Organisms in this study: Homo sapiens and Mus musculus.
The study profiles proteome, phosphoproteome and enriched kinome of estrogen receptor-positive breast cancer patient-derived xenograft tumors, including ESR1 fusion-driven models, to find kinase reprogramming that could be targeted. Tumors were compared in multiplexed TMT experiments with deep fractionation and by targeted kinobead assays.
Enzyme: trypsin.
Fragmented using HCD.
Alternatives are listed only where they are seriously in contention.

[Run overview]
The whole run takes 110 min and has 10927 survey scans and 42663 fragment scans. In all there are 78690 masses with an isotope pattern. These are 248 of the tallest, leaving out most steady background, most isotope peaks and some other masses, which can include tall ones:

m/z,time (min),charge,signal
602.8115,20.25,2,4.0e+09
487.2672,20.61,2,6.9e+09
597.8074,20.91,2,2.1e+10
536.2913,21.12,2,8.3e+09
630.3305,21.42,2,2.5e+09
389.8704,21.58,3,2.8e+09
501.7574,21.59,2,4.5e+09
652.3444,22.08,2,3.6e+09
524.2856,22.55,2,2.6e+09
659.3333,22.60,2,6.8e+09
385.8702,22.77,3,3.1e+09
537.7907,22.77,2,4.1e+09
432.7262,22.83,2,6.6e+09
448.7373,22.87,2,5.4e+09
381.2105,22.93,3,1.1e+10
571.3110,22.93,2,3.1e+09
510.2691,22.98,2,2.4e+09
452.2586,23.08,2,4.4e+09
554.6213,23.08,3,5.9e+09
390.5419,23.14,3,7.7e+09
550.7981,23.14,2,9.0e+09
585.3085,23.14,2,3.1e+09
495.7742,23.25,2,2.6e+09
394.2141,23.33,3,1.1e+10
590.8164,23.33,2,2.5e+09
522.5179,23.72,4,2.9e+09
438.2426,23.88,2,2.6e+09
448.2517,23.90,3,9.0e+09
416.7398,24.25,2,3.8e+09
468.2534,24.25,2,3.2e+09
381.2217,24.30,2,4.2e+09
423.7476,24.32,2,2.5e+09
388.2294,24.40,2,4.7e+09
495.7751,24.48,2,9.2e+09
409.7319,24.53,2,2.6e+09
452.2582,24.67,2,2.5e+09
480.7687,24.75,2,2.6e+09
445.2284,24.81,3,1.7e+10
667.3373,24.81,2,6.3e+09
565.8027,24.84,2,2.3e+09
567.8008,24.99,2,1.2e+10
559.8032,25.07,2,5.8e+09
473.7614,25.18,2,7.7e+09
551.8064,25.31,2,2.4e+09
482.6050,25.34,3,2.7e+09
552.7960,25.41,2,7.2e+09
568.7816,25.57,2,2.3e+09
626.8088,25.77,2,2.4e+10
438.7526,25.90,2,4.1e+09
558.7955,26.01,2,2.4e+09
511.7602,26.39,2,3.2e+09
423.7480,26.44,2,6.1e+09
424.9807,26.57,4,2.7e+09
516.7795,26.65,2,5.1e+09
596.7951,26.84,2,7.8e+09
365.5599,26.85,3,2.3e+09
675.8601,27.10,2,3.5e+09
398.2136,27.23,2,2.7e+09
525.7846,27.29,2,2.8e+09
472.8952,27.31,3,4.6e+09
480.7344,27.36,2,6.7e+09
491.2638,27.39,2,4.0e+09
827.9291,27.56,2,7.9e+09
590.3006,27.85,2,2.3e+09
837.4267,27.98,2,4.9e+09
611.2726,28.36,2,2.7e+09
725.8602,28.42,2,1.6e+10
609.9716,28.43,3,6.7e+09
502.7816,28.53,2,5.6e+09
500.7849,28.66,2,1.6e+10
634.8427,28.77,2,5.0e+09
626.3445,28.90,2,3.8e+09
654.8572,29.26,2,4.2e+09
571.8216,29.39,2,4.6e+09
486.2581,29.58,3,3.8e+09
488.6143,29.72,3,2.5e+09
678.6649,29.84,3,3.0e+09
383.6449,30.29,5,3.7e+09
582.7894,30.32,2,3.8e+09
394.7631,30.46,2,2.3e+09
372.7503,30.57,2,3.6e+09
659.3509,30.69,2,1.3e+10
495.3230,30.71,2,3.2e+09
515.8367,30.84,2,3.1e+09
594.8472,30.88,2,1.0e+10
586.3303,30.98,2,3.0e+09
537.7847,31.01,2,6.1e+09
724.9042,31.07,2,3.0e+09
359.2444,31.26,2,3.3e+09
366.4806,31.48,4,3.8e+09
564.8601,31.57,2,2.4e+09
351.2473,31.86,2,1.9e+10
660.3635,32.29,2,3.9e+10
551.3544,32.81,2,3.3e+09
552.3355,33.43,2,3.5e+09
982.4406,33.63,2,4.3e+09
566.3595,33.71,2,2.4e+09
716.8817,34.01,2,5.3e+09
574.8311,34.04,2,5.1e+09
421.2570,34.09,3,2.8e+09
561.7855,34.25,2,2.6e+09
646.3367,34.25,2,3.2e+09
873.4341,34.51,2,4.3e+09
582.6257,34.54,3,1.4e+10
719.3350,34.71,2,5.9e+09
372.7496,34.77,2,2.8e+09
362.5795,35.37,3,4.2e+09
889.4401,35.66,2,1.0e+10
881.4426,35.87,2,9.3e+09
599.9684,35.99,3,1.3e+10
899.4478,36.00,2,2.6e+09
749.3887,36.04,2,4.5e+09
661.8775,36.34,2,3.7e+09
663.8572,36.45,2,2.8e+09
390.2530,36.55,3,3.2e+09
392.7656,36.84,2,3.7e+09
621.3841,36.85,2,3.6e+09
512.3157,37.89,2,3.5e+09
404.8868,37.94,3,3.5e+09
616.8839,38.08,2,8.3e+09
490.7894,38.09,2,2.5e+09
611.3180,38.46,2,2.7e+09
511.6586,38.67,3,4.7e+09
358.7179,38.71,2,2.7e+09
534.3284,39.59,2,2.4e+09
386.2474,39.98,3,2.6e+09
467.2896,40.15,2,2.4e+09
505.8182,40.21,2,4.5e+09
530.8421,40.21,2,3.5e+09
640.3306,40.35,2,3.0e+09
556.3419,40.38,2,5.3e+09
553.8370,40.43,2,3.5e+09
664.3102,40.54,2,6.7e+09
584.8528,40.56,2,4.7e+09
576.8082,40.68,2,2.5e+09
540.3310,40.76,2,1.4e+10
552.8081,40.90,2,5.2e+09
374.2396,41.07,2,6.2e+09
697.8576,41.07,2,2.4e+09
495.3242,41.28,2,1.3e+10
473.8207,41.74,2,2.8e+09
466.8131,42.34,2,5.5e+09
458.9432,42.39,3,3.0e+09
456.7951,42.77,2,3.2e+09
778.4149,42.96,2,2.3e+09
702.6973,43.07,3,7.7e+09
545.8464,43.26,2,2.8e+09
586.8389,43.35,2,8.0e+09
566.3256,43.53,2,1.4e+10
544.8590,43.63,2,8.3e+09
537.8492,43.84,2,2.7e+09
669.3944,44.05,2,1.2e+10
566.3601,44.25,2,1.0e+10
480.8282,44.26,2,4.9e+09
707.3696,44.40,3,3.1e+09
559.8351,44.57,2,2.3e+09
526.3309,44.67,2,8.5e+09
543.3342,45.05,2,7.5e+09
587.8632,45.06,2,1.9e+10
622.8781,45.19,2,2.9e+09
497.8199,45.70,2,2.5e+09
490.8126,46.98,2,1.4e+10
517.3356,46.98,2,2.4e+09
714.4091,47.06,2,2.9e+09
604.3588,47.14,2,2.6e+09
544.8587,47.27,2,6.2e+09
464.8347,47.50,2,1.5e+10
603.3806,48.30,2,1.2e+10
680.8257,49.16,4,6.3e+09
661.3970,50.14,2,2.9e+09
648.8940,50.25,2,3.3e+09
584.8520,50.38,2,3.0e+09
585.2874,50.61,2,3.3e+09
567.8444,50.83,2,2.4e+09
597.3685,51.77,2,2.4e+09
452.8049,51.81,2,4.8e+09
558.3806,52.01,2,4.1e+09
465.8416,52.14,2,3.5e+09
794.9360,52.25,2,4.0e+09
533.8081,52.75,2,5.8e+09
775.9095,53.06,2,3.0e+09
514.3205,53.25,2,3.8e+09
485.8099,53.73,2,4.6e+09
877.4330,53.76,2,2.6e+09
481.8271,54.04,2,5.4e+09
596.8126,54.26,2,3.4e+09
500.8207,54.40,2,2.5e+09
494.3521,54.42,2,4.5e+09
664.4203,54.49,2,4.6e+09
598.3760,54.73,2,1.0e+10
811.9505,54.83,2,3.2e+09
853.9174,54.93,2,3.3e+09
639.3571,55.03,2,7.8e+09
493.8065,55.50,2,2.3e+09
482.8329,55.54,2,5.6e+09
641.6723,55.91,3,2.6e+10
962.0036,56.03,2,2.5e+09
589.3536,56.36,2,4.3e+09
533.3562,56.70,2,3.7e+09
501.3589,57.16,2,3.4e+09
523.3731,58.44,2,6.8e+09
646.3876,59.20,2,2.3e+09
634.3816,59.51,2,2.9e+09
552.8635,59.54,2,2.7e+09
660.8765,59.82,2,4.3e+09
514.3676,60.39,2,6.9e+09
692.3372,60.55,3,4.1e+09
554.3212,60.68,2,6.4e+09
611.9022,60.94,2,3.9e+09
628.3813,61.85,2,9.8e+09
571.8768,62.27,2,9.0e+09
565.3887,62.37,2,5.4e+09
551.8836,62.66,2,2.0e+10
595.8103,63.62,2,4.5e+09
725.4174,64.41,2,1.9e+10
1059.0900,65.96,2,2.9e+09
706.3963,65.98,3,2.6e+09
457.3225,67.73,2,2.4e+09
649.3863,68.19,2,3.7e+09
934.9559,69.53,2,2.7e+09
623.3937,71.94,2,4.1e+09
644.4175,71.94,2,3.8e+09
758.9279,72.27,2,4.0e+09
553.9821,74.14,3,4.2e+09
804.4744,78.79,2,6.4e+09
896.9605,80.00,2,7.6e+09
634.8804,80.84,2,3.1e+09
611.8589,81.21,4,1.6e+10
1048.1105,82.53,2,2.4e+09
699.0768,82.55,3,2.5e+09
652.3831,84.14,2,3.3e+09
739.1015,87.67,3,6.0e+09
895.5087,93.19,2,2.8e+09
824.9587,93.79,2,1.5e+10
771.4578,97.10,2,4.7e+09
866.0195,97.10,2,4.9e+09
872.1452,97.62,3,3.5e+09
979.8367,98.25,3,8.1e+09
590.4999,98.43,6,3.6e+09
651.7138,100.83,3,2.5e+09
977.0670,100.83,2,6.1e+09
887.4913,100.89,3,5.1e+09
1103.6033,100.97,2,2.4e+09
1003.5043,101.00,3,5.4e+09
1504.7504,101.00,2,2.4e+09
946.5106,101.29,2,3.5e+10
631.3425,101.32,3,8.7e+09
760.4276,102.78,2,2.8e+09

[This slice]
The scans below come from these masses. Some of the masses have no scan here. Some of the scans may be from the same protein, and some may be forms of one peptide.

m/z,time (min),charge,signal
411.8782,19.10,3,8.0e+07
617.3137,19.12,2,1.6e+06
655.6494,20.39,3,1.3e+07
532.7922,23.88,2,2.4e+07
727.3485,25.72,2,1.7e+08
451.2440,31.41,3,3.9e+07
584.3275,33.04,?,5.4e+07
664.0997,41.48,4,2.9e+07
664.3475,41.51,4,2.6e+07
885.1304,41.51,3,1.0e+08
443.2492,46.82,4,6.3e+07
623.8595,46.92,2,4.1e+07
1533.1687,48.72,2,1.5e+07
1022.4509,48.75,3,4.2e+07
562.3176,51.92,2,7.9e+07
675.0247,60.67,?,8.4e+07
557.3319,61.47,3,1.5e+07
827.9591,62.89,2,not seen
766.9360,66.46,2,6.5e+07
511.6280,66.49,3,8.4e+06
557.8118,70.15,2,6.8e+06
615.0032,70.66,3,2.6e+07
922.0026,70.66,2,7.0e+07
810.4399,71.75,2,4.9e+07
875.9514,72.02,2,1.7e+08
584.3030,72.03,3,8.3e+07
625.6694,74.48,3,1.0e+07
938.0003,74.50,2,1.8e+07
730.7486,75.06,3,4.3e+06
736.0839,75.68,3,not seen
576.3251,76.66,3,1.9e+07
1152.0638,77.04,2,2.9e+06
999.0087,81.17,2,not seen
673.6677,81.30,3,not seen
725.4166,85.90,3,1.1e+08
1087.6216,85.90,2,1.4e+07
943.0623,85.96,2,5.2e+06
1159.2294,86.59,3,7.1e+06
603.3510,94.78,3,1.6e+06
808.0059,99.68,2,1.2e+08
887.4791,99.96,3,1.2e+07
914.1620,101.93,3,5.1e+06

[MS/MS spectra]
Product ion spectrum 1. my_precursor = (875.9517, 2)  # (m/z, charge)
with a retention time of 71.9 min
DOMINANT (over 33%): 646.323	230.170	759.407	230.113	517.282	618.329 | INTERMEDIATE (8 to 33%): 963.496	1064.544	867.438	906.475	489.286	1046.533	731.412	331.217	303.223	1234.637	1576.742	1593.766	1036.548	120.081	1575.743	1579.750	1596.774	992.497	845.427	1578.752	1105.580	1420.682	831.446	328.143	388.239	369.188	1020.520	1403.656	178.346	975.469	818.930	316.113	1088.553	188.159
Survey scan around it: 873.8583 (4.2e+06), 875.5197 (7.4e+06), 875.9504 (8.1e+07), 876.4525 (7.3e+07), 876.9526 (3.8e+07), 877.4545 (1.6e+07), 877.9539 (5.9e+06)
First choice: [+229.1629]-TGEEIFGTIGMRPN
Estimated confidence: 99%
Peak assignments:
b4: 646.323
intact tag: 230.170
b5: 759.407
y2: 230.113
b3: 517.282
a4: 618.329
b7: 963.496
b8: 1064.544
p-NH3++: 867.438
b6: 906.475
a3: 489.286
b8-H2O: 1046.533
a5: 731.412
b1: 331.217
a1: 303.223
a8: 1036.548
immonium F: 120.081
y9: 992.497
y8: 845.427
y10: 1105.580
y13: 1420.682
b2: 388.239
y3-NH3: 369.188
y13-NH3: 1403.656
y9-NH3: 975.469
internal GEE: 316.113
y10-NH3: 1088.553

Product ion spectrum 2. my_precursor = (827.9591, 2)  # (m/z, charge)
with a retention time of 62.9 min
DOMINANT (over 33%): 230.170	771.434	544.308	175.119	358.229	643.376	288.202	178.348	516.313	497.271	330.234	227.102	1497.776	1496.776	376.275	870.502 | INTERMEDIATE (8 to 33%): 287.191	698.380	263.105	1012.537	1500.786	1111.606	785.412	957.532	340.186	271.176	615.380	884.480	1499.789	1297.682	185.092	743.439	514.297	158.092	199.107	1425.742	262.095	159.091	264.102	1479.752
First choice: [+229.1629]-GAWVQVSPSPELR
Estimated confidence: 99%
Peak assignments:
intact tag: 230.170
b5: 771.434
b3: 544.308
y1: 175.119
b2: 358.229
b4: 643.376
y2: 288.202
a3: 516.313
y4-NH3: 497.271
a2: 330.234
internal PE: 227.102
b6: 870.502
b1: 287.191
y6: 698.380
y9: 1012.537
y10: 1111.606
y7: 785.412
b7: 957.532
internal PEL: 340.186
y2-NH3: 271.176
a4: 615.380
y8: 884.480
y11: 1297.682
internal SP: 185.092
a5: 743.439
y4: 514.297
y1-NH3: 158.092
internal PE-CO: 199.107
immonium W: 159.091

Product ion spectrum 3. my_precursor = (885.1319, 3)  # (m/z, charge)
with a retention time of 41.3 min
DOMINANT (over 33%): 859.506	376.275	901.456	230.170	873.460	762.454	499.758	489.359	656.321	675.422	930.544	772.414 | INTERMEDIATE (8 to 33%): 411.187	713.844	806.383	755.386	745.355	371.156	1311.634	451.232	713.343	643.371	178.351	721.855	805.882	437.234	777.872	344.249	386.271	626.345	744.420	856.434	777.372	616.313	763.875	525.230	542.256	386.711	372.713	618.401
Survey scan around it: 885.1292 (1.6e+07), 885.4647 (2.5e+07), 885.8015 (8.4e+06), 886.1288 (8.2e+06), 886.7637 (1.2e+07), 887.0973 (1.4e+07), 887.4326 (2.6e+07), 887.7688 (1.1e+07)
First choice: [+229.1629]-RQEEEPPTDNQGIAPSGEIK[+229.1629]
Estimated confidence: 99%
Peak assignments:
y6: 859.506
y1: 376.275
b5: 901.456
intact tag: 230.170
a5: 873.460
y5: 762.454
b6++: 499.758
y2: 489.359
b9++: 656.321
y4: 675.422
y7: 930.544
b4: 772.414
internal PPTD: 411.187
b10++ isotope: 713.844
b12++ isotope: 806.383
b4-NH3: 755.386
internal PSGE: 371.156
b9: 1311.634
b5++: 451.232
b10++: 713.343
b3: 643.371
b12++: 805.882
b11++ isotope: 777.872
b1: 386.271
b3-NH3: 626.345
a4: 744.420
b11++: 777.372
internal PPTDN: 525.230
b4++: 386.711
y3: 618.401

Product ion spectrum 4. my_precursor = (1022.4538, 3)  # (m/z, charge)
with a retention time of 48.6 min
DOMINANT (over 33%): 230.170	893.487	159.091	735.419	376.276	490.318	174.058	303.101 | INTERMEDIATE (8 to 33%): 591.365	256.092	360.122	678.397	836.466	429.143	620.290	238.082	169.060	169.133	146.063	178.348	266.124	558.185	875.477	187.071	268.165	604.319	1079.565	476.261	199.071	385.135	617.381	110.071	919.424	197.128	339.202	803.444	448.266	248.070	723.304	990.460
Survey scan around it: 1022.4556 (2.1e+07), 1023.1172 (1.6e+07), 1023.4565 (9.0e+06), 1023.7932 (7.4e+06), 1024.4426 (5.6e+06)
First choice: [+42.0106]-MEGSEPVAAHQGEEASC[+57.0215]SSWGTGSTNK[+229.1629]
Estimated confidence: 90%
Peak assignments:
intact tag: 230.170
y7: 893.487
immonium W: 159.091
y5: 735.419
y1: 376.276
y2: 490.318
b1: 174.058
b2: 303.101
y3: 591.365
b3: 360.122
y4: 678.397
y6: 836.466
b4-H2O: 429.143
internal EG-H2O: 169.060
internal PV-CO: 169.133
a1: 146.063
internal HQ: 266.124
b5-H2O: 558.185
y7-H2O: 875.477
internal EG: 187.071
internal PVA: 268.165
internal PVAAHQ: 604.319
y8: 1079.565
internal PVAAH: 476.261
immonium H: 110.071
internal PV: 197.128
internal PVAA: 339.202
internal SC[+57.0215]: 248.070

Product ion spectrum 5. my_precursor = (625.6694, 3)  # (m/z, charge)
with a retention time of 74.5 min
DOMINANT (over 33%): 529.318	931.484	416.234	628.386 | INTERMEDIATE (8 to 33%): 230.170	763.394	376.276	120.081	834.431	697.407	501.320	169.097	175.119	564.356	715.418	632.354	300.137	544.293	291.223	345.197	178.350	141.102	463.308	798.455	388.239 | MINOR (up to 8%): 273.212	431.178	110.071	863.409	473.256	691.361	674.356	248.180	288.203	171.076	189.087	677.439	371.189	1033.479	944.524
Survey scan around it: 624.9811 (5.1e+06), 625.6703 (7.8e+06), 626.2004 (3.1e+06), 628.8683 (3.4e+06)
First choice: [+229.1629]-DAIVSTQPAMMVNLR
Estimated confidence: 99%
Peak assignments:
b3: 529.318
y8: 931.484
b2: 416.234
b4: 628.386
intact tag: 230.170
y6: 763.394
y7: 834.431
b5-H2O: 697.407
internal PA: 169.097
y1: 175.119
b5: 715.418
y5: 632.354
internal PAM: 300.137
b1: 345.197
internal PA-CO: 141.102
b6-H2O: 798.455
a2: 388.239
internal PAMM: 431.178
y2: 288.203
internal ST-H2O: 171.076
internal ST: 189.087
b7: 944.524

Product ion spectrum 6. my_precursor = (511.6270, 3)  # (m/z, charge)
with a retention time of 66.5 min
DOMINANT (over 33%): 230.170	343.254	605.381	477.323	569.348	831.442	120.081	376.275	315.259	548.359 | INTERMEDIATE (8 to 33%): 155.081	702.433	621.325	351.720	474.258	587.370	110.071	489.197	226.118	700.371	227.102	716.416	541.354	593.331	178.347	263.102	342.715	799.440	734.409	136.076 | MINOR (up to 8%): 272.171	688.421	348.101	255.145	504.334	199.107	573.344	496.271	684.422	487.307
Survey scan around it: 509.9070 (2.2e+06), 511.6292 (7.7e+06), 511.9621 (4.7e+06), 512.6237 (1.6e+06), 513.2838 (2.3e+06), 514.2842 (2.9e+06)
First choice: [+229.1629]-IPEFDPGATK[+229.1629]
Estimated confidence: 99%
Peak assignments:
intact tag: 230.170
b1: 343.254
y4: 605.381
y2: 477.323
b3: 569.348
b5: 831.442
immonium F: 120.081
y1: 376.275
a1: 315.259
y3: 548.359
internal PG: 155.081
y5: 702.433
y5++: 351.720
y7-NH3++: 474.258
y4-H2O: 587.370
internal PEFD: 489.197
internal PGA: 226.118
internal PE: 227.102
b4: 716.416
a3: 541.354
internal FD: 263.102
y5-H2O++: 342.715
a4: 688.421
internal PE-CO: 199.107
y5-H2O: 684.422

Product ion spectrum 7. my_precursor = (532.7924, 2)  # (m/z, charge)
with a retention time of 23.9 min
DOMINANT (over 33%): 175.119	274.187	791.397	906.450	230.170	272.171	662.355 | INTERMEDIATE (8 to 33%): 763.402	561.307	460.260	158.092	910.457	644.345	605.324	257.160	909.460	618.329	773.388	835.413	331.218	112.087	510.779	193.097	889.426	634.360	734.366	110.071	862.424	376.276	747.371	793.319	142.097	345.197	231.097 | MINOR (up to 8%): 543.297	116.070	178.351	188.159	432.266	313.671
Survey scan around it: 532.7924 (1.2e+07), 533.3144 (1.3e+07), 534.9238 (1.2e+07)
First choice: [+229.1629]-TETTEVR
Estimated confidence: 99%
Peak assignments:
y1: 175.119
y2: 274.187
b5: 791.397
intact tag: 230.170
b4: 662.355
a5: 763.402
b3: 561.307
b2: 460.260
y1-NH3: 158.092
b4-H2O: 644.345
y5: 605.324
y2-NH3: 257.160
b5-H2O: 773.388
b1: 331.218
immonium R-NH3: 112.087
a4: 634.360
y6: 734.366
internal ET: 231.097
b3-H2O: 543.297
a2: 432.266

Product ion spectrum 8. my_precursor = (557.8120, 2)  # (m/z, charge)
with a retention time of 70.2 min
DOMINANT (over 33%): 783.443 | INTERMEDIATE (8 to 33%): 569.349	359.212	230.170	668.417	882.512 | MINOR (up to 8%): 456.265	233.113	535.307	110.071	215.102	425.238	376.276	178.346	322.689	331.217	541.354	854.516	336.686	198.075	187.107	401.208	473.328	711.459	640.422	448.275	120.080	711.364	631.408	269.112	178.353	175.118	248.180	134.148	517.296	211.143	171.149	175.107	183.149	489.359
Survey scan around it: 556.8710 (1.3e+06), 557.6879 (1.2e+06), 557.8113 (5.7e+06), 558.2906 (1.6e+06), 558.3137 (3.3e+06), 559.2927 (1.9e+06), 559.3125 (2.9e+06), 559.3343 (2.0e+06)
First choice: [+229.1629]-EPLVDVVD
Estimated confidence: 99%
Peak assignments:
b5: 783.443
b3: 569.349
b1: 359.212
intact tag: 230.170
b4: 668.417
b6: 882.512
b2: 456.265
y2: 233.113
y2-H2O: 215.102
internal PLVD: 425.238
a1: 331.217
a3: 541.354
a6: 854.516
a4: 640.422
internal PL: 211.143
internal PL-CO: 183.149

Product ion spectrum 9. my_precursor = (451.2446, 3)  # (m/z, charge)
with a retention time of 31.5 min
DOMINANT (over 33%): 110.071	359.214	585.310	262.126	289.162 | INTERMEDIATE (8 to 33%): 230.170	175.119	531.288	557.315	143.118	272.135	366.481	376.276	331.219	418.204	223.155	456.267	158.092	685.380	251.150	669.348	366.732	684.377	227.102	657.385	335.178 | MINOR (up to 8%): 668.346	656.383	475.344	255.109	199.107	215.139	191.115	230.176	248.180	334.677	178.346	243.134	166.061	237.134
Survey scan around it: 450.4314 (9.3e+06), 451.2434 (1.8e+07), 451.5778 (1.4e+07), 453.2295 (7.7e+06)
First choice: [+229.1629]-EPEVHLENR
Estimated confidence: 99%
Peak assignments:
immonium H: 110.071
b1: 359.214
b3: 585.310
y2: 289.162
intact tag: 230.170
y1: 175.119
y4: 531.288
a3: 557.315
y2-NH3: 272.135
a1: 331.219
y3: 418.204
internal HL-CO: 223.155
b2: 456.267
y1-NH3: 158.092
internal HL: 251.150
b4: 684.377
internal PE: 227.102
y5: 668.346
a4: 656.383
internal PE-CO: 199.107
internal LE-CO: 215.139
y5++: 334.677
internal LE: 243.134
internal VH: 237.134

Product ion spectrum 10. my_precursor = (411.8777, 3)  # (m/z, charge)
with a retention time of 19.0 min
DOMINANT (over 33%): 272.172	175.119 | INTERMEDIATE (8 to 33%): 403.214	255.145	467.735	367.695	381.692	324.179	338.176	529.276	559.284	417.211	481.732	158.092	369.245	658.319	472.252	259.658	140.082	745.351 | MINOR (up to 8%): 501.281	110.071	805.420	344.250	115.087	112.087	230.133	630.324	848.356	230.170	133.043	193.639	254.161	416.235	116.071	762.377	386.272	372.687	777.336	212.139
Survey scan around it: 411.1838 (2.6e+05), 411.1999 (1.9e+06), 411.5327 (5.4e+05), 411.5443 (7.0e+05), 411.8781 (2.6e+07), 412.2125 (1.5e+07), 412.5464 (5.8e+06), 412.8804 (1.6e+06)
First choice: [+229.1629]-RC[+57.0215]ESAEPR
Estimated confidence: 99%
Peak assignments:
y2: 272.172
y1: 175.119
y2-NH3: 255.145
b4++: 381.692
b3++: 338.176
b2-NH3: 529.276
y5: 559.284
b5++: 417.211
b6++: 481.732
y1-NH3: 158.092
b3-NH3: 658.319
y4: 472.252
b4-NH3: 745.351
immonium R-NH3: 112.087
y7: 848.356
intact tag: 230.170
immonium C(cam): 133.043
b1++: 193.639
y2-H2O: 254.161
b4: 762.377
b1: 386.272
b4-H2O++: 372.687

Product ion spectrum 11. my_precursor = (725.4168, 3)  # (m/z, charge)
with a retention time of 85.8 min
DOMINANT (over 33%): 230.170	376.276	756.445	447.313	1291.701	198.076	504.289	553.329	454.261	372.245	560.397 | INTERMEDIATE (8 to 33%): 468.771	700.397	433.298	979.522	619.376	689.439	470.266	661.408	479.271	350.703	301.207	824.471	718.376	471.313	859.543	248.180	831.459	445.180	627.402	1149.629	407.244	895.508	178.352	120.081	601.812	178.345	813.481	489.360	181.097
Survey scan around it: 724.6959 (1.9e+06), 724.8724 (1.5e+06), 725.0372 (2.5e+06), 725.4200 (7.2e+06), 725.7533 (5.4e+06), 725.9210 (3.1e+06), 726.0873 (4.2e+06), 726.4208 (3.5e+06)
First choice: [+229.1629]-SHVFLSGMGGLGLEIAK[+229.1629]
Estimated confidence: 99%
Peak assignments:
intact tag: 230.170
y1: 376.276
y2: 447.313
b3: 553.329
b2: 454.261
y3: 560.397
b4: 700.397
y4: 689.439
b7-H2O++: 470.266
b7++: 479.271
b4++: 350.703
y6: 859.543
b5++: 407.244
immonium F: 120.081
b10++: 601.812
b5: 813.481
Likely also present: [+229.1629]-AAVSC[+57.0215]LWGK[+229.1629] [z=2] - b2 372.245, y2 433.298, b3 471.313, y3 619.376, b5 718.376, b6 831.459, y6 979.522, y8 1149.629

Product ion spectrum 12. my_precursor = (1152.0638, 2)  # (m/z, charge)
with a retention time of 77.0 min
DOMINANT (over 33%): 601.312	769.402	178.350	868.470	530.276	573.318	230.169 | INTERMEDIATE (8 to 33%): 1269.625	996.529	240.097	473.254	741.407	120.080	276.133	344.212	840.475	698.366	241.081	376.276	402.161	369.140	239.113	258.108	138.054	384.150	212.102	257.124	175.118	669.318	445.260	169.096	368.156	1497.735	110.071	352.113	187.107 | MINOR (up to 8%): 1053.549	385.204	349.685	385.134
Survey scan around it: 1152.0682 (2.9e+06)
First choice: [+229.1629]-NEGAPAVQGTDVEAFQQELA
Estimated confidence: 99%
Peak assignments:
b4: 601.312
b6: 769.402
b7: 868.470
b3: 530.276
a4: 573.318
intact tag: 230.169
b11: 1269.625
b8: 996.529
internal QE-H2O: 240.097
b2: 473.254
a6: 741.407
immonium F: 120.080
internal FQ: 276.133
b1: 344.212
a7: 840.475
b5: 698.366
internal QGTD: 402.161
internal QE: 258.108
internal QQ: 257.124
a2: 445.260
internal AP: 169.096
b13: 1497.735
b9: 1053.549

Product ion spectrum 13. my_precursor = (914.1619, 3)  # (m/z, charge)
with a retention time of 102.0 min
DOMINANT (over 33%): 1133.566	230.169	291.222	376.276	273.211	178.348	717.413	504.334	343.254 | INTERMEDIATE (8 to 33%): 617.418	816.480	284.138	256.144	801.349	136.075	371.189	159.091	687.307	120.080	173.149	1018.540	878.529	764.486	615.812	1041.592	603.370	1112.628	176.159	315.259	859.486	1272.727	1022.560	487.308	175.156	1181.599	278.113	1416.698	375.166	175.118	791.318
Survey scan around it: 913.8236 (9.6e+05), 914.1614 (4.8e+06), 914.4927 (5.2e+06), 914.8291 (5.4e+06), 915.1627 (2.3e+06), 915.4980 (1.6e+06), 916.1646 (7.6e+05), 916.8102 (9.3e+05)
First choice: [+229.1629]-LPYNVSDDPWLVAYNFLQK[+229.1629]
Estimated confidence: 99%
Peak assignments:
b8: 1133.566
intact tag: 230.169
y1: 376.276
b4: 717.413
y2: 504.334
b1: 343.254
y3: 617.418
b5: 816.480
internal PW: 284.138
internal PW-CO: 256.144
immonium Y: 136.075
immonium W: 159.091
immonium F: 120.080
b7: 1018.540
y5: 878.529
y4: 764.486
y6: 1041.592
b3: 603.370
y7: 1112.628
a1: 315.259
y2-NH3: 487.308
internal YN: 278.113
b10: 1416.698
internal PYN: 375.166

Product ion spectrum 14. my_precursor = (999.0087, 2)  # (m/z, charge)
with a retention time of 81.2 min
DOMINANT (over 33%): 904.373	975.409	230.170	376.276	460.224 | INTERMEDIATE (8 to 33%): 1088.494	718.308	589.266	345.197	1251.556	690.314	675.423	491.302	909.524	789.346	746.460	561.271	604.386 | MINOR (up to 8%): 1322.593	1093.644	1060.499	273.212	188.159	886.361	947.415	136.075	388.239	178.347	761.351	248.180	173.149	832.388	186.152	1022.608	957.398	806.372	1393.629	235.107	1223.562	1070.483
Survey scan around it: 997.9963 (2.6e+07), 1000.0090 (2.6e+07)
First choice: [+229.1629]-DDEEADAIYAALDK[+229.1629]
Estimated confidence: 99%
Peak assignments:
b6: 904.373
b7: 975.409
intact tag: 230.170
y1: 376.276
b2: 460.224
b8: 1088.494
b4: 718.308
b3: 589.266
b1: 345.197
b9: 1251.556
a4: 690.314
y4: 675.423
y2: 491.302
y6: 909.524
b5: 789.346
y5: 746.460
a3: 561.271
y3: 604.386
b10: 1322.593
y8: 1093.644
a8: 1060.499
b6-H2O: 886.361
a7: 947.415
immonium Y: 136.075
a5: 761.351
y7: 1022.608
b7-H2O: 957.398
b11: 1393.629
internal YA: 235.107
a9: 1223.562
b8-H2O: 1070.483

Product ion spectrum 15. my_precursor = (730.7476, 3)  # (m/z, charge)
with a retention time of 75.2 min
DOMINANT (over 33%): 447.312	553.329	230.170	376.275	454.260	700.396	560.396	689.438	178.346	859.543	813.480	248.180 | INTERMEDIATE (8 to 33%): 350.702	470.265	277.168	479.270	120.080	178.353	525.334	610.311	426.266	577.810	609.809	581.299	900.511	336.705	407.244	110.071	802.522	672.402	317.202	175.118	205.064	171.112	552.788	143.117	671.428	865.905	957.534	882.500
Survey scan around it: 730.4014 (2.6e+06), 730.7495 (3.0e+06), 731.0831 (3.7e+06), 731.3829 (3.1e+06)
Relative to scan 11, the neutral mass is about 15.99 Da heavier. The peaks in common include that scan's b5, b5++, b7++, y1, y2, y3, y4 and y6. Moved by the same mass, divided by the ion's charge: that scan's b10++ to 609.809.
First choice: [+229.1629]-SHVFLSGM[+15.9949]GGLGLEIAK[+229.1629]
Estimated confidence: 99%
Peak assignments:
y2: 447.312
b3: 553.329
intact tag: 230.170
y1: 376.275
b2: 454.260
b4: 700.396
y3: 560.396
y4: 689.438
y6: 859.543
b5: 813.480
b4++: 350.702
b7-H2O++: 470.265
b3++: 277.168
b7++: 479.270
immonium F: 120.080
a3: 525.334
b10++ isotope: 610.311
a2: 426.266
b10++: 609.809
b9++: 581.299
b6: 900.511
b5++: 407.244
immonium H: 110.071
y5: 802.522
a4: 672.402
b1: 317.202
internal GM[+15.9949]: 205.064
internal GL: 171.112
b8++: 552.788
internal GL-CO: 143.117
y4-H2O: 671.428
b7: 957.534
b6-H2O: 882.500

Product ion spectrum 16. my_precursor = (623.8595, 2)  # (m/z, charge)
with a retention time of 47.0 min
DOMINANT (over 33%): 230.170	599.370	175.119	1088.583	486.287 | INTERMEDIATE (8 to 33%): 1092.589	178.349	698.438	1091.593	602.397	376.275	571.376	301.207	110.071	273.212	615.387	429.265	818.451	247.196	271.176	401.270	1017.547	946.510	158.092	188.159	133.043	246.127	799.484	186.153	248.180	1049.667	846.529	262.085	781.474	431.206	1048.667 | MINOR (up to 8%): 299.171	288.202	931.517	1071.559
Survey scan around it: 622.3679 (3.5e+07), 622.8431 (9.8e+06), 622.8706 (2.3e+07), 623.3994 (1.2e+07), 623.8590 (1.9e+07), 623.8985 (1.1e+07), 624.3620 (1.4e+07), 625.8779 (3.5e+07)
First choice: [+229.1629]-AQGIVTC[+57.0215]LR
Estimated confidence: 99%
Peak assignments:
intact tag: 230.170
b4: 599.370
y1: 175.119
b3: 486.287
b5: 698.438
a4: 571.376
b1: 301.207
a1: 273.212
b2: 429.265
y7: 818.451
y2-NH3: 271.176
a2: 401.270
y8: 946.510
y1-NH3: 158.092
immonium C(cam): 133.043
b6: 799.484
internal TC[+57.0215]: 262.085
b6-H2O: 781.474
y3-NH3: 431.206
internal QGI: 299.171
y2: 288.202

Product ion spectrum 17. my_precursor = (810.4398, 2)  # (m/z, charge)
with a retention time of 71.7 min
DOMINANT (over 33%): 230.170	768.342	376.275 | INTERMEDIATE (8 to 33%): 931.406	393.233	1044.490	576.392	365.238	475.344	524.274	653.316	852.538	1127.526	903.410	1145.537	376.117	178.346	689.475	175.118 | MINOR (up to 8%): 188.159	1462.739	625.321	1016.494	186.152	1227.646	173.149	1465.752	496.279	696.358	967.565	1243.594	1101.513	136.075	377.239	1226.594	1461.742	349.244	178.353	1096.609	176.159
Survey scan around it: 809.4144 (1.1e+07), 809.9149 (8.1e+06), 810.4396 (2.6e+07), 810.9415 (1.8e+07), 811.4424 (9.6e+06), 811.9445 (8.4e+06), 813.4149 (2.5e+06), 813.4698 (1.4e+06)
First choice: [+229.1629]-YMEDYLTVK[+229.1629]
Estimated confidence: 99%
Peak assignments:
intact tag: 230.170
b4: 768.342
y1: 376.275
b5: 931.406
b1: 393.233
b6: 1044.490
y3: 576.392
a1: 365.238
y2: 475.344
b2: 524.274
b3: 653.316
y5: 852.538
b7-H2O: 1127.526
a5: 903.410
b7: 1145.537
internal MED: 376.117
y4: 689.475
a3: 625.321
a6: 1016.494
y8: 1227.646
a2: 496.279
y6: 967.565
immonium Y: 136.075
b8-H2O: 1226.594
y7: 1096.609

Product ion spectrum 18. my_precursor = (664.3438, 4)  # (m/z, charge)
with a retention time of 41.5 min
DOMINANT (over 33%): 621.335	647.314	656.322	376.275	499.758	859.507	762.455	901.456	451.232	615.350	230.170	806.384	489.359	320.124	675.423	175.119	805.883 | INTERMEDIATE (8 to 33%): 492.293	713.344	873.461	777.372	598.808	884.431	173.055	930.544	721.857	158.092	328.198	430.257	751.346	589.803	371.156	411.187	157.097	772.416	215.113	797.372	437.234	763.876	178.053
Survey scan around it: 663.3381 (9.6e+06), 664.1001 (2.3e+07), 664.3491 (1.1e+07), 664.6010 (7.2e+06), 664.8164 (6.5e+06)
First choice: [+229.1629]-RQEEEPPTDNQGIAPSGEIK[+229.1629] at M+1
Estimated confidence: 70%
Other possibilities: [+229.1629]-RQEEEPPTDNQ[+0.9840]GIAPSGEIK[+229.1629], 10%
A deamidated peptide is hard to tell from a heavier isotope of the unmodified one.
Peak assignments, assuming the first:
b9-H2O++: 647.314
b9++: 656.322
y1: 376.275
b6++: 499.758
y6: 859.507
y5: 762.455
b5: 901.456
b5++: 451.232
intact tag: 230.170
b12++ isotope: 806.384
y2: 489.359
y4: 675.423
b12++: 805.883
b10++: 713.344
a5: 873.461
b11++: 777.372
b8++: 598.808
b5-NH3: 884.431
y7: 930.544
y6++: 430.257
b8-H2O++: 589.803
internal PSGE: 371.156
internal PPTD: 411.187
b4: 772.416
b12-NH3++: 797.372

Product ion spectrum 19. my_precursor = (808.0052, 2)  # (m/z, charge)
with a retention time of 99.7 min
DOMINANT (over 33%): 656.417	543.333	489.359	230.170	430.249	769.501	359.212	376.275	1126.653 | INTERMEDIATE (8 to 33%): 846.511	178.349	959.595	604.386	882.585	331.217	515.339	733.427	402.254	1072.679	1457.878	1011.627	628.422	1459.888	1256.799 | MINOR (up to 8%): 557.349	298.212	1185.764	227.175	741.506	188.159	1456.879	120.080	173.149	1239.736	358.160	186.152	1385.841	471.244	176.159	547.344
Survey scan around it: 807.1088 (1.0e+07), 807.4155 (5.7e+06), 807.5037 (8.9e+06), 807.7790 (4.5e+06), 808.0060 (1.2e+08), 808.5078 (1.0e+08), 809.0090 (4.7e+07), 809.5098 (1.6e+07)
First choice: [+229.1629]-EALLLLEDIK[+229.1629]
Estimated confidence: 99%
Peak assignments:
b4: 656.417
b3: 543.333
y2: 489.359
intact tag: 230.170
b2: 430.249
b5: 769.501
b1: 359.212
y1: 376.275
b8: 1126.653
y5: 846.511
y6: 959.595
y3: 604.386
b6: 882.585
a1: 331.217
a3: 515.339
y4: 733.427
a2: 402.254
y7: 1072.679
b7: 1011.627
a4: 628.422
y9: 1256.799
internal ALL: 298.212
y8: 1185.764
internal LL: 227.175
a5: 741.506
b9: 1239.736
internal LED: 358.160
internal LLED: 471.244

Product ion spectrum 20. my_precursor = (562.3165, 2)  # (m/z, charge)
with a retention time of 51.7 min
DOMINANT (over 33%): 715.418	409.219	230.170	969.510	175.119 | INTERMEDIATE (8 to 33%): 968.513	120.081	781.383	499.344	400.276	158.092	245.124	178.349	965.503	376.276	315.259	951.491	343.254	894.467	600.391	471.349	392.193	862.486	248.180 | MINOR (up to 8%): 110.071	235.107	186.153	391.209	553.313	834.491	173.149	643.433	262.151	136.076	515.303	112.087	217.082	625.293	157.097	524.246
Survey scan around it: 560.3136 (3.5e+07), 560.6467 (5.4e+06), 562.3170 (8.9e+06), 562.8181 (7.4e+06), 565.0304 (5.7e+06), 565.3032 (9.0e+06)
First choice: [+229.1629]-DAVLSSFR
Estimated confidence: 30%
Other possibilities: [+229.1629]-ISDFGLSR, 15%; [+229.1629]-DAVLSFSR, 10%
Peak assignments, assuming the first:
b5: 715.418
y3: 409.219
intact tag: 230.170
y1: 175.119
immonium F: 120.081
y1-NH3: 158.092
y3-NH3: 392.193
y3-H2O: 391.209
p-H2O++: 553.313
b3: 515.303
immonium R-NH3: 112.087

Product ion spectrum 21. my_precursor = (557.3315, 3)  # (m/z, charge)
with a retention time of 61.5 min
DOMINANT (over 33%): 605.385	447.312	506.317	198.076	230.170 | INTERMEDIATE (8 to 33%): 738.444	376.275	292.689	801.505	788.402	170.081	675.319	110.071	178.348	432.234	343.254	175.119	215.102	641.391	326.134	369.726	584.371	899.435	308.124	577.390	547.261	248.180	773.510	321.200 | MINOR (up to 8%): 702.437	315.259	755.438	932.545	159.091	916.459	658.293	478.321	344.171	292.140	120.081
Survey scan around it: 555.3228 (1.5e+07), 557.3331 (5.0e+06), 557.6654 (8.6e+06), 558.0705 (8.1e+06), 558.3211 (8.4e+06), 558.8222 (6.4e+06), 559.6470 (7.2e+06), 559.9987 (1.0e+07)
First choice: [+229.1629]-LYVPVMPGHAK[+229.1629]
Estimated confidence: 99%
Peak assignments:
b3: 605.385
y2: 447.312
b2: 506.317
intact tag: 230.170
y5: 738.444
y1: 376.275
y3++: 292.689
b5: 801.505
immonium H: 110.071
b1: 343.254
y4: 641.391
y5++: 369.726
y3: 584.371
a3: 577.390
a5: 773.510
y4++: 321.200
b4: 702.437
a1: 315.259
b6: 932.545
a2: 478.321
internal PGH: 292.140

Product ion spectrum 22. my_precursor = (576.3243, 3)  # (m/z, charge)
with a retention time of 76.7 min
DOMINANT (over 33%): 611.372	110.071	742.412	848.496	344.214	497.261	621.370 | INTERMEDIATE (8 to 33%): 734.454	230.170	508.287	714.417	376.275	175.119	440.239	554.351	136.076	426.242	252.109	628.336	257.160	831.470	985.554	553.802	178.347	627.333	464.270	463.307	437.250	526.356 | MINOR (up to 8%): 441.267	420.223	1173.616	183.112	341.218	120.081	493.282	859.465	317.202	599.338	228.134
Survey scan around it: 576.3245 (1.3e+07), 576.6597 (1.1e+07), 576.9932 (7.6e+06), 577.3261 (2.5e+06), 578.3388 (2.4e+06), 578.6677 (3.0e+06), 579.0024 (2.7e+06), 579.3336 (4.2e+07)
First choice: [+229.1629]-NPLGMHNLLAYVR
Estimated confidence: 99%
Peak assignments:
b4: 611.372
immonium H: 110.071
b5: 742.412
y7: 848.496
b1: 344.214
b7++: 497.261
y5: 621.370
y6: 734.454
intact tag: 230.170
y4: 508.287
a5: 714.417
y1: 175.119
b6++: 440.239
b3: 554.351
immonium Y: 136.076
internal HN: 252.109
y2-NH3: 257.160
y7-NH3: 831.470
y8: 985.554
b8++: 553.802
y3: 437.250
a3: 526.356
b2: 441.267
y3-NH3: 420.223
y10: 1173.616
internal NLL: 341.218
y8++: 493.282
internal NL: 228.134

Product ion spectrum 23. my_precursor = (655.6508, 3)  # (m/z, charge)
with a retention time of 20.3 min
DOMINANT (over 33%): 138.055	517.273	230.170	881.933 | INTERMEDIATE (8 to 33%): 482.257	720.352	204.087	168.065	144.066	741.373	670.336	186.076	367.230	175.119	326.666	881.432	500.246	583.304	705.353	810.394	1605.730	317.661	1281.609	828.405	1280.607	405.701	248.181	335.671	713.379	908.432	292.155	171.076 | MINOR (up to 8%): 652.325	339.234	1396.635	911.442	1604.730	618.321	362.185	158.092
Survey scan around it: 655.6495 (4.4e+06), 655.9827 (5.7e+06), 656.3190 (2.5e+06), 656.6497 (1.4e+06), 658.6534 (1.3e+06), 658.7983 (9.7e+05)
First choice: [+229.1629]-HDTSASTQSTPASSR, carrying O-linked sugar of composition HexNAc1 (+203.079 Da) at an undetermined site
Estimated confidence: 90%
Peak assignments:
oxonium HexNAc fragment: 138.055
y5: 517.273
intact tag: 230.170
b2: 482.257
oxonium HexNAc: 204.087
oxonium HexNAc-2H2O: 168.065
oxonium HexNAc fragment: 144.066
b5: 741.373
b4: 670.336
oxonium HexNAc-H2O: 186.076
b1: 367.230
y1: 175.119
b4-H2O++: 326.666
Y0++: 881.432
y5-NH3: 500.246
b3: 583.304
y7: 705.353
b6-H2O: 810.394
y13 isotope: 1281.609
b6: 828.405
y13: 1280.607
b6-H2O++: 405.701
b4++: 335.671
a5: 713.379
b3++: 292.155
b4-H2O: 652.325
a1: 339.234
b7-H2O: 911.442
y6: 618.321
b5-H2O++: 362.185
y1-NH3: 158.092

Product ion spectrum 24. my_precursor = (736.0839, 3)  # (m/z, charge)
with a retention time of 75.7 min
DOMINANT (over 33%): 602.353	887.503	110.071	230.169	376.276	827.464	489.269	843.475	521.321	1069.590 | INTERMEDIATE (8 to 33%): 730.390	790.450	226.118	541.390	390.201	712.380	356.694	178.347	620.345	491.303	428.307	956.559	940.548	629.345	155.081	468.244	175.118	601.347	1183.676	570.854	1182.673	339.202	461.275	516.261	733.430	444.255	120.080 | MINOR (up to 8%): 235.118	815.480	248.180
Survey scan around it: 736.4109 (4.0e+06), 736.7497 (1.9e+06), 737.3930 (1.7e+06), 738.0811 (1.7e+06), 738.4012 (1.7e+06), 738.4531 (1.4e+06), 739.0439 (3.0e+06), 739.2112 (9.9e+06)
First choice: [+229.1629]-C[+57.0215]VLPQLELHPGLEDK[+229.1629]
Estimated confidence: 99%
Peak assignments:
b3: 602.353
y6: 887.503
immonium H: 110.071
intact tag: 230.169
y1: 376.276
b5: 827.464
b2: 489.269
b7: 1069.590
y5: 790.450
internal PQ: 226.118
b1: 390.201
y3: 620.345
y2: 491.303
b6: 940.548
internal PG: 155.081
internal PQLE: 468.244
b8 isotope: 1183.676
b8: 1182.673
internal LPQ: 339.202
a2: 461.275
y4: 733.430
y6++: 444.255
internal HP: 235.118

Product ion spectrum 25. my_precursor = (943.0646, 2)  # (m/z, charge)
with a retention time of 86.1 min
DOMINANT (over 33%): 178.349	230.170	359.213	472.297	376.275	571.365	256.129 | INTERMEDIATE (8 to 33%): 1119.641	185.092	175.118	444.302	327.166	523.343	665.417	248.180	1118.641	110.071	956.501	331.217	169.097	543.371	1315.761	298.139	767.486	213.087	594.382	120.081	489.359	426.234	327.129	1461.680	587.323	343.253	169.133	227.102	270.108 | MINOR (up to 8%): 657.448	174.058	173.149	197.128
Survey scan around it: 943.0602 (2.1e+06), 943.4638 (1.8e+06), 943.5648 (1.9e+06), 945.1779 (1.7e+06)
First choice: [+229.1629]-EIVPVPAEGVAAFK[+229.1629]
Estimated confidence: 99%
Peak assignments:
intact tag: 230.170
b1: 359.213
b2: 472.297
y1: 376.275
b3: 571.365
a2: 444.302
y2: 523.343
y4: 665.417
y9: 1118.641
a1: 331.217
a3: 543.371
internal PAE: 298.139
b5: 767.486
y3: 594.382
immonium F: 120.081

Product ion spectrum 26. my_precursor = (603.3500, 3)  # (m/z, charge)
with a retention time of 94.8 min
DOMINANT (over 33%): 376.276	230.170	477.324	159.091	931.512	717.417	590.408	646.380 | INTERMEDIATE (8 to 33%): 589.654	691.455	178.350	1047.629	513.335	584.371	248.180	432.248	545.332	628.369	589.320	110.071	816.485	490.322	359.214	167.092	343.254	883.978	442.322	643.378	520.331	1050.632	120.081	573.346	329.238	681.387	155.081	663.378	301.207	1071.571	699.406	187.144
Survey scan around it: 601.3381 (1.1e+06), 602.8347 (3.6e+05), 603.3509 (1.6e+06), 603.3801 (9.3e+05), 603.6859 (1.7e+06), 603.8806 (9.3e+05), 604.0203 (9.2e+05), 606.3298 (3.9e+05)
First choice: [+229.1629]-AMLTAVDWTLTK[+229.1629]
Estimated confidence: 99%
Peak assignments:
y1: 376.276
intact tag: 230.170
y2: 477.324
immonium W: 159.091
b7: 931.512
b5: 717.417
y3: 590.408
b4: 646.380
y4: 691.455
b2: 432.248
b3: 545.332
b4-H2O: 628.369
b6: 816.485
b1: 301.207
b5-H2O: 699.406

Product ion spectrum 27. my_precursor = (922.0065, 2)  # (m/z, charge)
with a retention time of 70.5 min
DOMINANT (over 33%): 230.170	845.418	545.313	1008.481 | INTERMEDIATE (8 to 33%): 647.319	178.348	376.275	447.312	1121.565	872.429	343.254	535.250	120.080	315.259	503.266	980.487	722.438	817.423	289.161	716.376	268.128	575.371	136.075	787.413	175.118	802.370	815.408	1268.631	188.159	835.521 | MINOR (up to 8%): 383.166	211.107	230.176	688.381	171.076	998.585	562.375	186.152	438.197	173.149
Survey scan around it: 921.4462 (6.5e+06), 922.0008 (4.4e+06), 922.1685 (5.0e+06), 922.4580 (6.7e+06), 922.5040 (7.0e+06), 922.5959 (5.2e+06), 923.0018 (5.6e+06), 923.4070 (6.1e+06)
First choice: [+229.1629]-LSDGNEYLFQAK[+229.1629]
Estimated confidence: 99%
Peak assignments:
intact tag: 230.170
b6: 845.418
b3: 545.313
b7: 1008.481
y1: 376.275
y2: 447.312
b8: 1121.565
b1: 343.254
immonium F: 120.080
a1: 315.259
a7: 980.487
y4: 722.438
a6: 817.423
b5: 716.376
y3: 575.371
immonium Y: 136.075
b9: 1268.631
y5: 835.521
a5: 688.381
y6: 998.585

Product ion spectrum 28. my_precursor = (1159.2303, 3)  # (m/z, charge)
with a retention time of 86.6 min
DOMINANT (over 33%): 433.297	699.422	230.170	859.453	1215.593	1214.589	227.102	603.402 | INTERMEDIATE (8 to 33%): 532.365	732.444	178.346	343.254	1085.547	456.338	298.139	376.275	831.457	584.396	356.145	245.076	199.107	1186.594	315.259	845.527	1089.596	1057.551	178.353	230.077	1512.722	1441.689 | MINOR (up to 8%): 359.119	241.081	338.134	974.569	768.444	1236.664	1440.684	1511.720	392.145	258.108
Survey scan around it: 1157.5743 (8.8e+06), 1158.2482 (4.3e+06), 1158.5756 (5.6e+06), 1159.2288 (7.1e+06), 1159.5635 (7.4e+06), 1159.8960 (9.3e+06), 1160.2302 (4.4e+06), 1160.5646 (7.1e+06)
First choice: [+229.1629]-ILQDC[+57.0215]PEEPEAINDEEQFDEIEAVGK[+229.1629]
Estimated confidence: 99%
Peak assignments:
y2: 433.297
b4: 699.422
intact tag: 230.170
b5: 859.453
b8 isotope: 1215.593
b8: 1214.589
internal PE: 227.102
y4: 603.402
y3: 532.365
y5: 732.444
b1: 343.254
b7: 1085.547
b2: 456.338
internal PEA: 298.139
y1: 376.275
a5: 831.457
b3: 584.396
internal PEE: 356.145
internal DE: 245.076
internal PE-CO: 199.107
a8: 1186.594
a1: 315.259
y6: 845.527
y8: 1089.596
a7: 1057.551
internal ND: 230.077
b11 isotope: 1512.722
b10 isotope: 1441.689
internal NDE: 359.119
internal PEE-H2O: 338.134
y7: 974.569
y9: 1236.664
b10: 1440.684
b11: 1511.720
internal FDE: 392.145
internal EQ: 258.108

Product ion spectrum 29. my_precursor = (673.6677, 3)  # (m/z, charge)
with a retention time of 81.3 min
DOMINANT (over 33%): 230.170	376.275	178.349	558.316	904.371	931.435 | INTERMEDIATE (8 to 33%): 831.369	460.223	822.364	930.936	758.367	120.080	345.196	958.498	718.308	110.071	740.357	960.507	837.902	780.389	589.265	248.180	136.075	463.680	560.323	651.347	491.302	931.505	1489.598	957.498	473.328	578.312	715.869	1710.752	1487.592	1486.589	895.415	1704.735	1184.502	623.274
First choice: no reliable match

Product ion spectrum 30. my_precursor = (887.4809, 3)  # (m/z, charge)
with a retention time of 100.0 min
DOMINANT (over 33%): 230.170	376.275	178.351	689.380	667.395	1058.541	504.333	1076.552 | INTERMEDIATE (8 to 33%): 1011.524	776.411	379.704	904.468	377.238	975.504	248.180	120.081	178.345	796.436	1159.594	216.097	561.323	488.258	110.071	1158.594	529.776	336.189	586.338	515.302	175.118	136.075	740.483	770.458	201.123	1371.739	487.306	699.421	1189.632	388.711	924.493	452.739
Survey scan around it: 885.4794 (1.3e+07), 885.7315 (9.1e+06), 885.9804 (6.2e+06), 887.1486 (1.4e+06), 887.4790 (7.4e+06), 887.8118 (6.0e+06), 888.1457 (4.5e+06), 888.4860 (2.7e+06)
First choice: [+229.1629]-FPSQSQATLLSIFSQEYQK[+229.1629]
Estimated confidence: 99%
Peak assignments:
intact tag: 230.170
y1: 376.275
b4: 689.380
y3: 667.395
b8-H2O: 1058.541
y2: 504.333
b8: 1076.552
y6: 1011.524
b5: 776.411
b6: 904.468
b1: 377.238
b7: 975.504
immonium F: 120.081
y4: 796.436
y7 isotope: 1159.594
internal SQ: 216.097
b3: 561.323
y7: 1158.594
immonium Y: 136.075
internal LS: 201.123
b11-H2O: 1371.739
y2-NH3: 487.306
b9: 1189.632
y5: 924.493

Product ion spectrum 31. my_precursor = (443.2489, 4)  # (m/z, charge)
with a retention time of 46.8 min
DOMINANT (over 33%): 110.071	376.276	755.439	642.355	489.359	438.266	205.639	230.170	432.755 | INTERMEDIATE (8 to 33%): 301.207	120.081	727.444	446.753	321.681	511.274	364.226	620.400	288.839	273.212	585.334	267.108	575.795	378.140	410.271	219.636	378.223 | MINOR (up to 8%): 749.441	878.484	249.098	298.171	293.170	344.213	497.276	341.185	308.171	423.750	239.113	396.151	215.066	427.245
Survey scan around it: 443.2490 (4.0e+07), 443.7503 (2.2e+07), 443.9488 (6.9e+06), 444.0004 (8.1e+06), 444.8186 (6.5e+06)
First choice: [+229.1629]-AHFGIHEEMLK[+229.1629]
Estimated confidence: 99%
Peak assignments:
immonium H: 110.071
y1: 376.276
b5: 755.439
b4: 642.355
y2: 489.359
b2: 438.266
intact tag: 230.170
b1: 301.207
immonium F: 120.081
a5: 727.444
b6++: 446.753
b4++: 321.681
b7++: 511.274
y3: 620.400
a1: 273.212
b3: 585.334
internal HE: 267.108
b8++: 575.795
internal HEE-H2O: 378.140
a2: 410.271
b2++: 219.636
b5++: 378.223
y4: 749.441
y5: 878.484
internal HE-H2O: 249.098
b6+++: 298.171
b3++: 293.170
b7+++: 341.185
internal GIH: 308.171
internal HE-CO: 239.113
internal HEE: 396.151

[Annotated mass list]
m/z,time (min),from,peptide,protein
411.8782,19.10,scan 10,[+229.1629]-RC[+57.0215]ESAEPR,PRPF6
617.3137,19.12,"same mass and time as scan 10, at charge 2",[+229.1629]-RC[+57.0215]ESAEPR,PRPF6
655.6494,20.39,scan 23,"[+229.1629]-HDTSASTQSTPASSR plus O-linked sugar of composition HexNAc1 (+203.079 Da), site not determined",Sptbn1
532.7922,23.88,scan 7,[+229.1629]-TETTEVR,UBA6
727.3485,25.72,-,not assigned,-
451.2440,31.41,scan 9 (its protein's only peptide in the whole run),[+229.1629]-EPEVHLENR,Angptl2 (rests on one peptide)
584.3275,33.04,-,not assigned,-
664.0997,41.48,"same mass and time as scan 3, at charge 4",[+229.1629]-RQEEEPPTDNQGIAPSGEIK[+229.1629],PAGE5
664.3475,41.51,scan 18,[+229.1629]-RQEEEPPTDNQGIAPSGEIK[+229.1629] at M+1 (uncertain),"PAGE5, if the peptide is right"
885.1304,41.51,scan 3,[+229.1629]-RQEEEPPTDNQGIAPSGEIK[+229.1629],PAGE5
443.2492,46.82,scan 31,[+229.1629]-AHFGIHEEMLK[+229.1629],PRMT1 (or a close relative)
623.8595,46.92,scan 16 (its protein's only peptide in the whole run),[+229.1629]-AQGIVTC[+57.0215]LR,NDUFAF6 (rests on one peptide)
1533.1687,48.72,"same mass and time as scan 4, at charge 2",[+42.0106]-MEGSEPVAAHQGEEASC[+57.0215]SSWGTGSTNK[+229.1629],UBA6
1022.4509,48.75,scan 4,[+42.0106]-MEGSEPVAAHQGEEASC[+57.0215]SSWGTGSTNK[+229.1629],UBA6
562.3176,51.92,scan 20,[+229.1629]-DAVLSSFR (only a guess),"Siglec1, if the peptide is right"
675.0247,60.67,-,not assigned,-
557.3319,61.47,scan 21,[+229.1629]-LYVPVMPGHAK[+229.1629],UBA6
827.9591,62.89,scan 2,[+229.1629]-GAWVQVSPSPELR,Siglec1
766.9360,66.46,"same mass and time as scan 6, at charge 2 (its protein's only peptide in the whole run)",[+229.1629]-IPEFDPGATK[+229.1629],RCOR3 (rests on one peptide)
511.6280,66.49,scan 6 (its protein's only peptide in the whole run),[+229.1629]-IPEFDPGATK[+229.1629],RCOR3 (rests on one peptide)
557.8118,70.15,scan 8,[+229.1629]-EPLVDVVD,PRMT1
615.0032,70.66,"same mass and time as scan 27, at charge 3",[+229.1629]-LSDGNEYLFQAK[+229.1629],Sptbn1
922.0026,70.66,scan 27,[+229.1629]-LSDGNEYLFQAK[+229.1629],Sptbn1
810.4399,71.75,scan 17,[+229.1629]-YMEDYLTVK[+229.1629],PRMT1
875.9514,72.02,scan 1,[+229.1629]-TGEEIFGTIGMRPN,PRMT1
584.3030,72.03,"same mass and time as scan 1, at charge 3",[+229.1629]-TGEEIFGTIGMRPN,PRMT1
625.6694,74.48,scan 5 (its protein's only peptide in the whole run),[+229.1629]-DAIVSTQPAMMVNLR,C2CD2L (rests on one peptide)
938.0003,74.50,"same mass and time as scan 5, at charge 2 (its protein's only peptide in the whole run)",[+229.1629]-DAIVSTQPAMMVNLR,C2CD2L (rests on one peptide)
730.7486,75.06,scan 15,[+229.1629]-SHVFLSGM[+15.9949]GGLGLEIAK[+229.1629],UBA6
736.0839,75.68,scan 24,[+229.1629]-C[+57.0215]VLPQLELHPGLEDK[+229.1629],Trim56
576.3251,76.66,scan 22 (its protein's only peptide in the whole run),[+229.1629]-NPLGMHNLLAYVR,Ifit1 (rests on one peptide)
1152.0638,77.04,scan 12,[+229.1629]-NEGAPAVQGTDVEAFQQELA,PAGE5
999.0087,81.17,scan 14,[+229.1629]-DDEEADAIYAALDK[+229.1629],PRPF6
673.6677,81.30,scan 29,not assigned,-
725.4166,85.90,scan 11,[+229.1629]-SHVFLSGMGGLGLEIAK[+229.1629],UBA6
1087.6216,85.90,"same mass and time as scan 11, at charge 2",[+229.1629]-SHVFLSGMGGLGLEIAK[+229.1629],UBA6
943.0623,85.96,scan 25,[+229.1629]-EIVPVPAEGVAAFK[+229.1629],Trim56
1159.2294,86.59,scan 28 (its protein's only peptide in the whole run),[+229.1629]-ILQDC[+57.0215]PEEPEAINDEEQFDEIEAVGK[+229.1629],SESTD1 (rests on one peptide)
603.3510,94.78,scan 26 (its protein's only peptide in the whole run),[+229.1629]-AMLTAVDWTLTK[+229.1629],ATP13A1 (rests on one peptide)
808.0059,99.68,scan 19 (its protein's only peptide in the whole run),[+229.1629]-EALLLLEDIK[+229.1629],PRORP (rests on one peptide)
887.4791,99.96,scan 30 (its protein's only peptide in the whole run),[+229.1629]-FPSQSQATLLSIFSQEYQK[+229.1629],CDIN1 (rests on one peptide)
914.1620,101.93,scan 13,[+229.1629]-LPYNVSDDPWLVAYNFLQK[+229.1629],Plaa

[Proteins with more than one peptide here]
- Scans 1, 8, 17 and 31: 4 peptides of Protein arginine N-methyltransferase 1 (PRMT1, Q99873). These scans cover residues 58-68, 234-241 and 318-340 of its 371 residues. 1 of the peptides could also come from a close relative.
- Scans 3 and 12: 2 peptides of P antigen family member 5 (PAGE5, Q96GU1). These scans cover residues 56-95 of its 130 residues. Scan 18 may belong here too.
- Scans 4, 7, 11, 15 and 21: 4 peptides of Ubiquitin-like modifier-activating enzyme 6 (UBA6, A0AVT1). These scans cover residues 1-27, 62-78, 936-942 and 993-1003 of its 1052 residues.
- Scans 10 and 14: 2 peptides of Pre-mRNA-processing factor 6 (PRPF6, O94906). These scans cover residues 97-110 and 900-907 of its 941 residues.
- Scans 23 and 27: 2 peptides of Spectrin beta chain, non-erythrocytic 1 (Sptbn1, Q62261, Mus musculus). These scans cover residues 2278-2289 and 2310-2324 of its 2363 residues.
- Scans 24 and 25: 2 peptides of E3 ubiquitin-protein ligase TRIM56 (Trim56, Q80VI1, Mus musculus). These scans cover residues 61-74 and 347-361 of its 734 residues.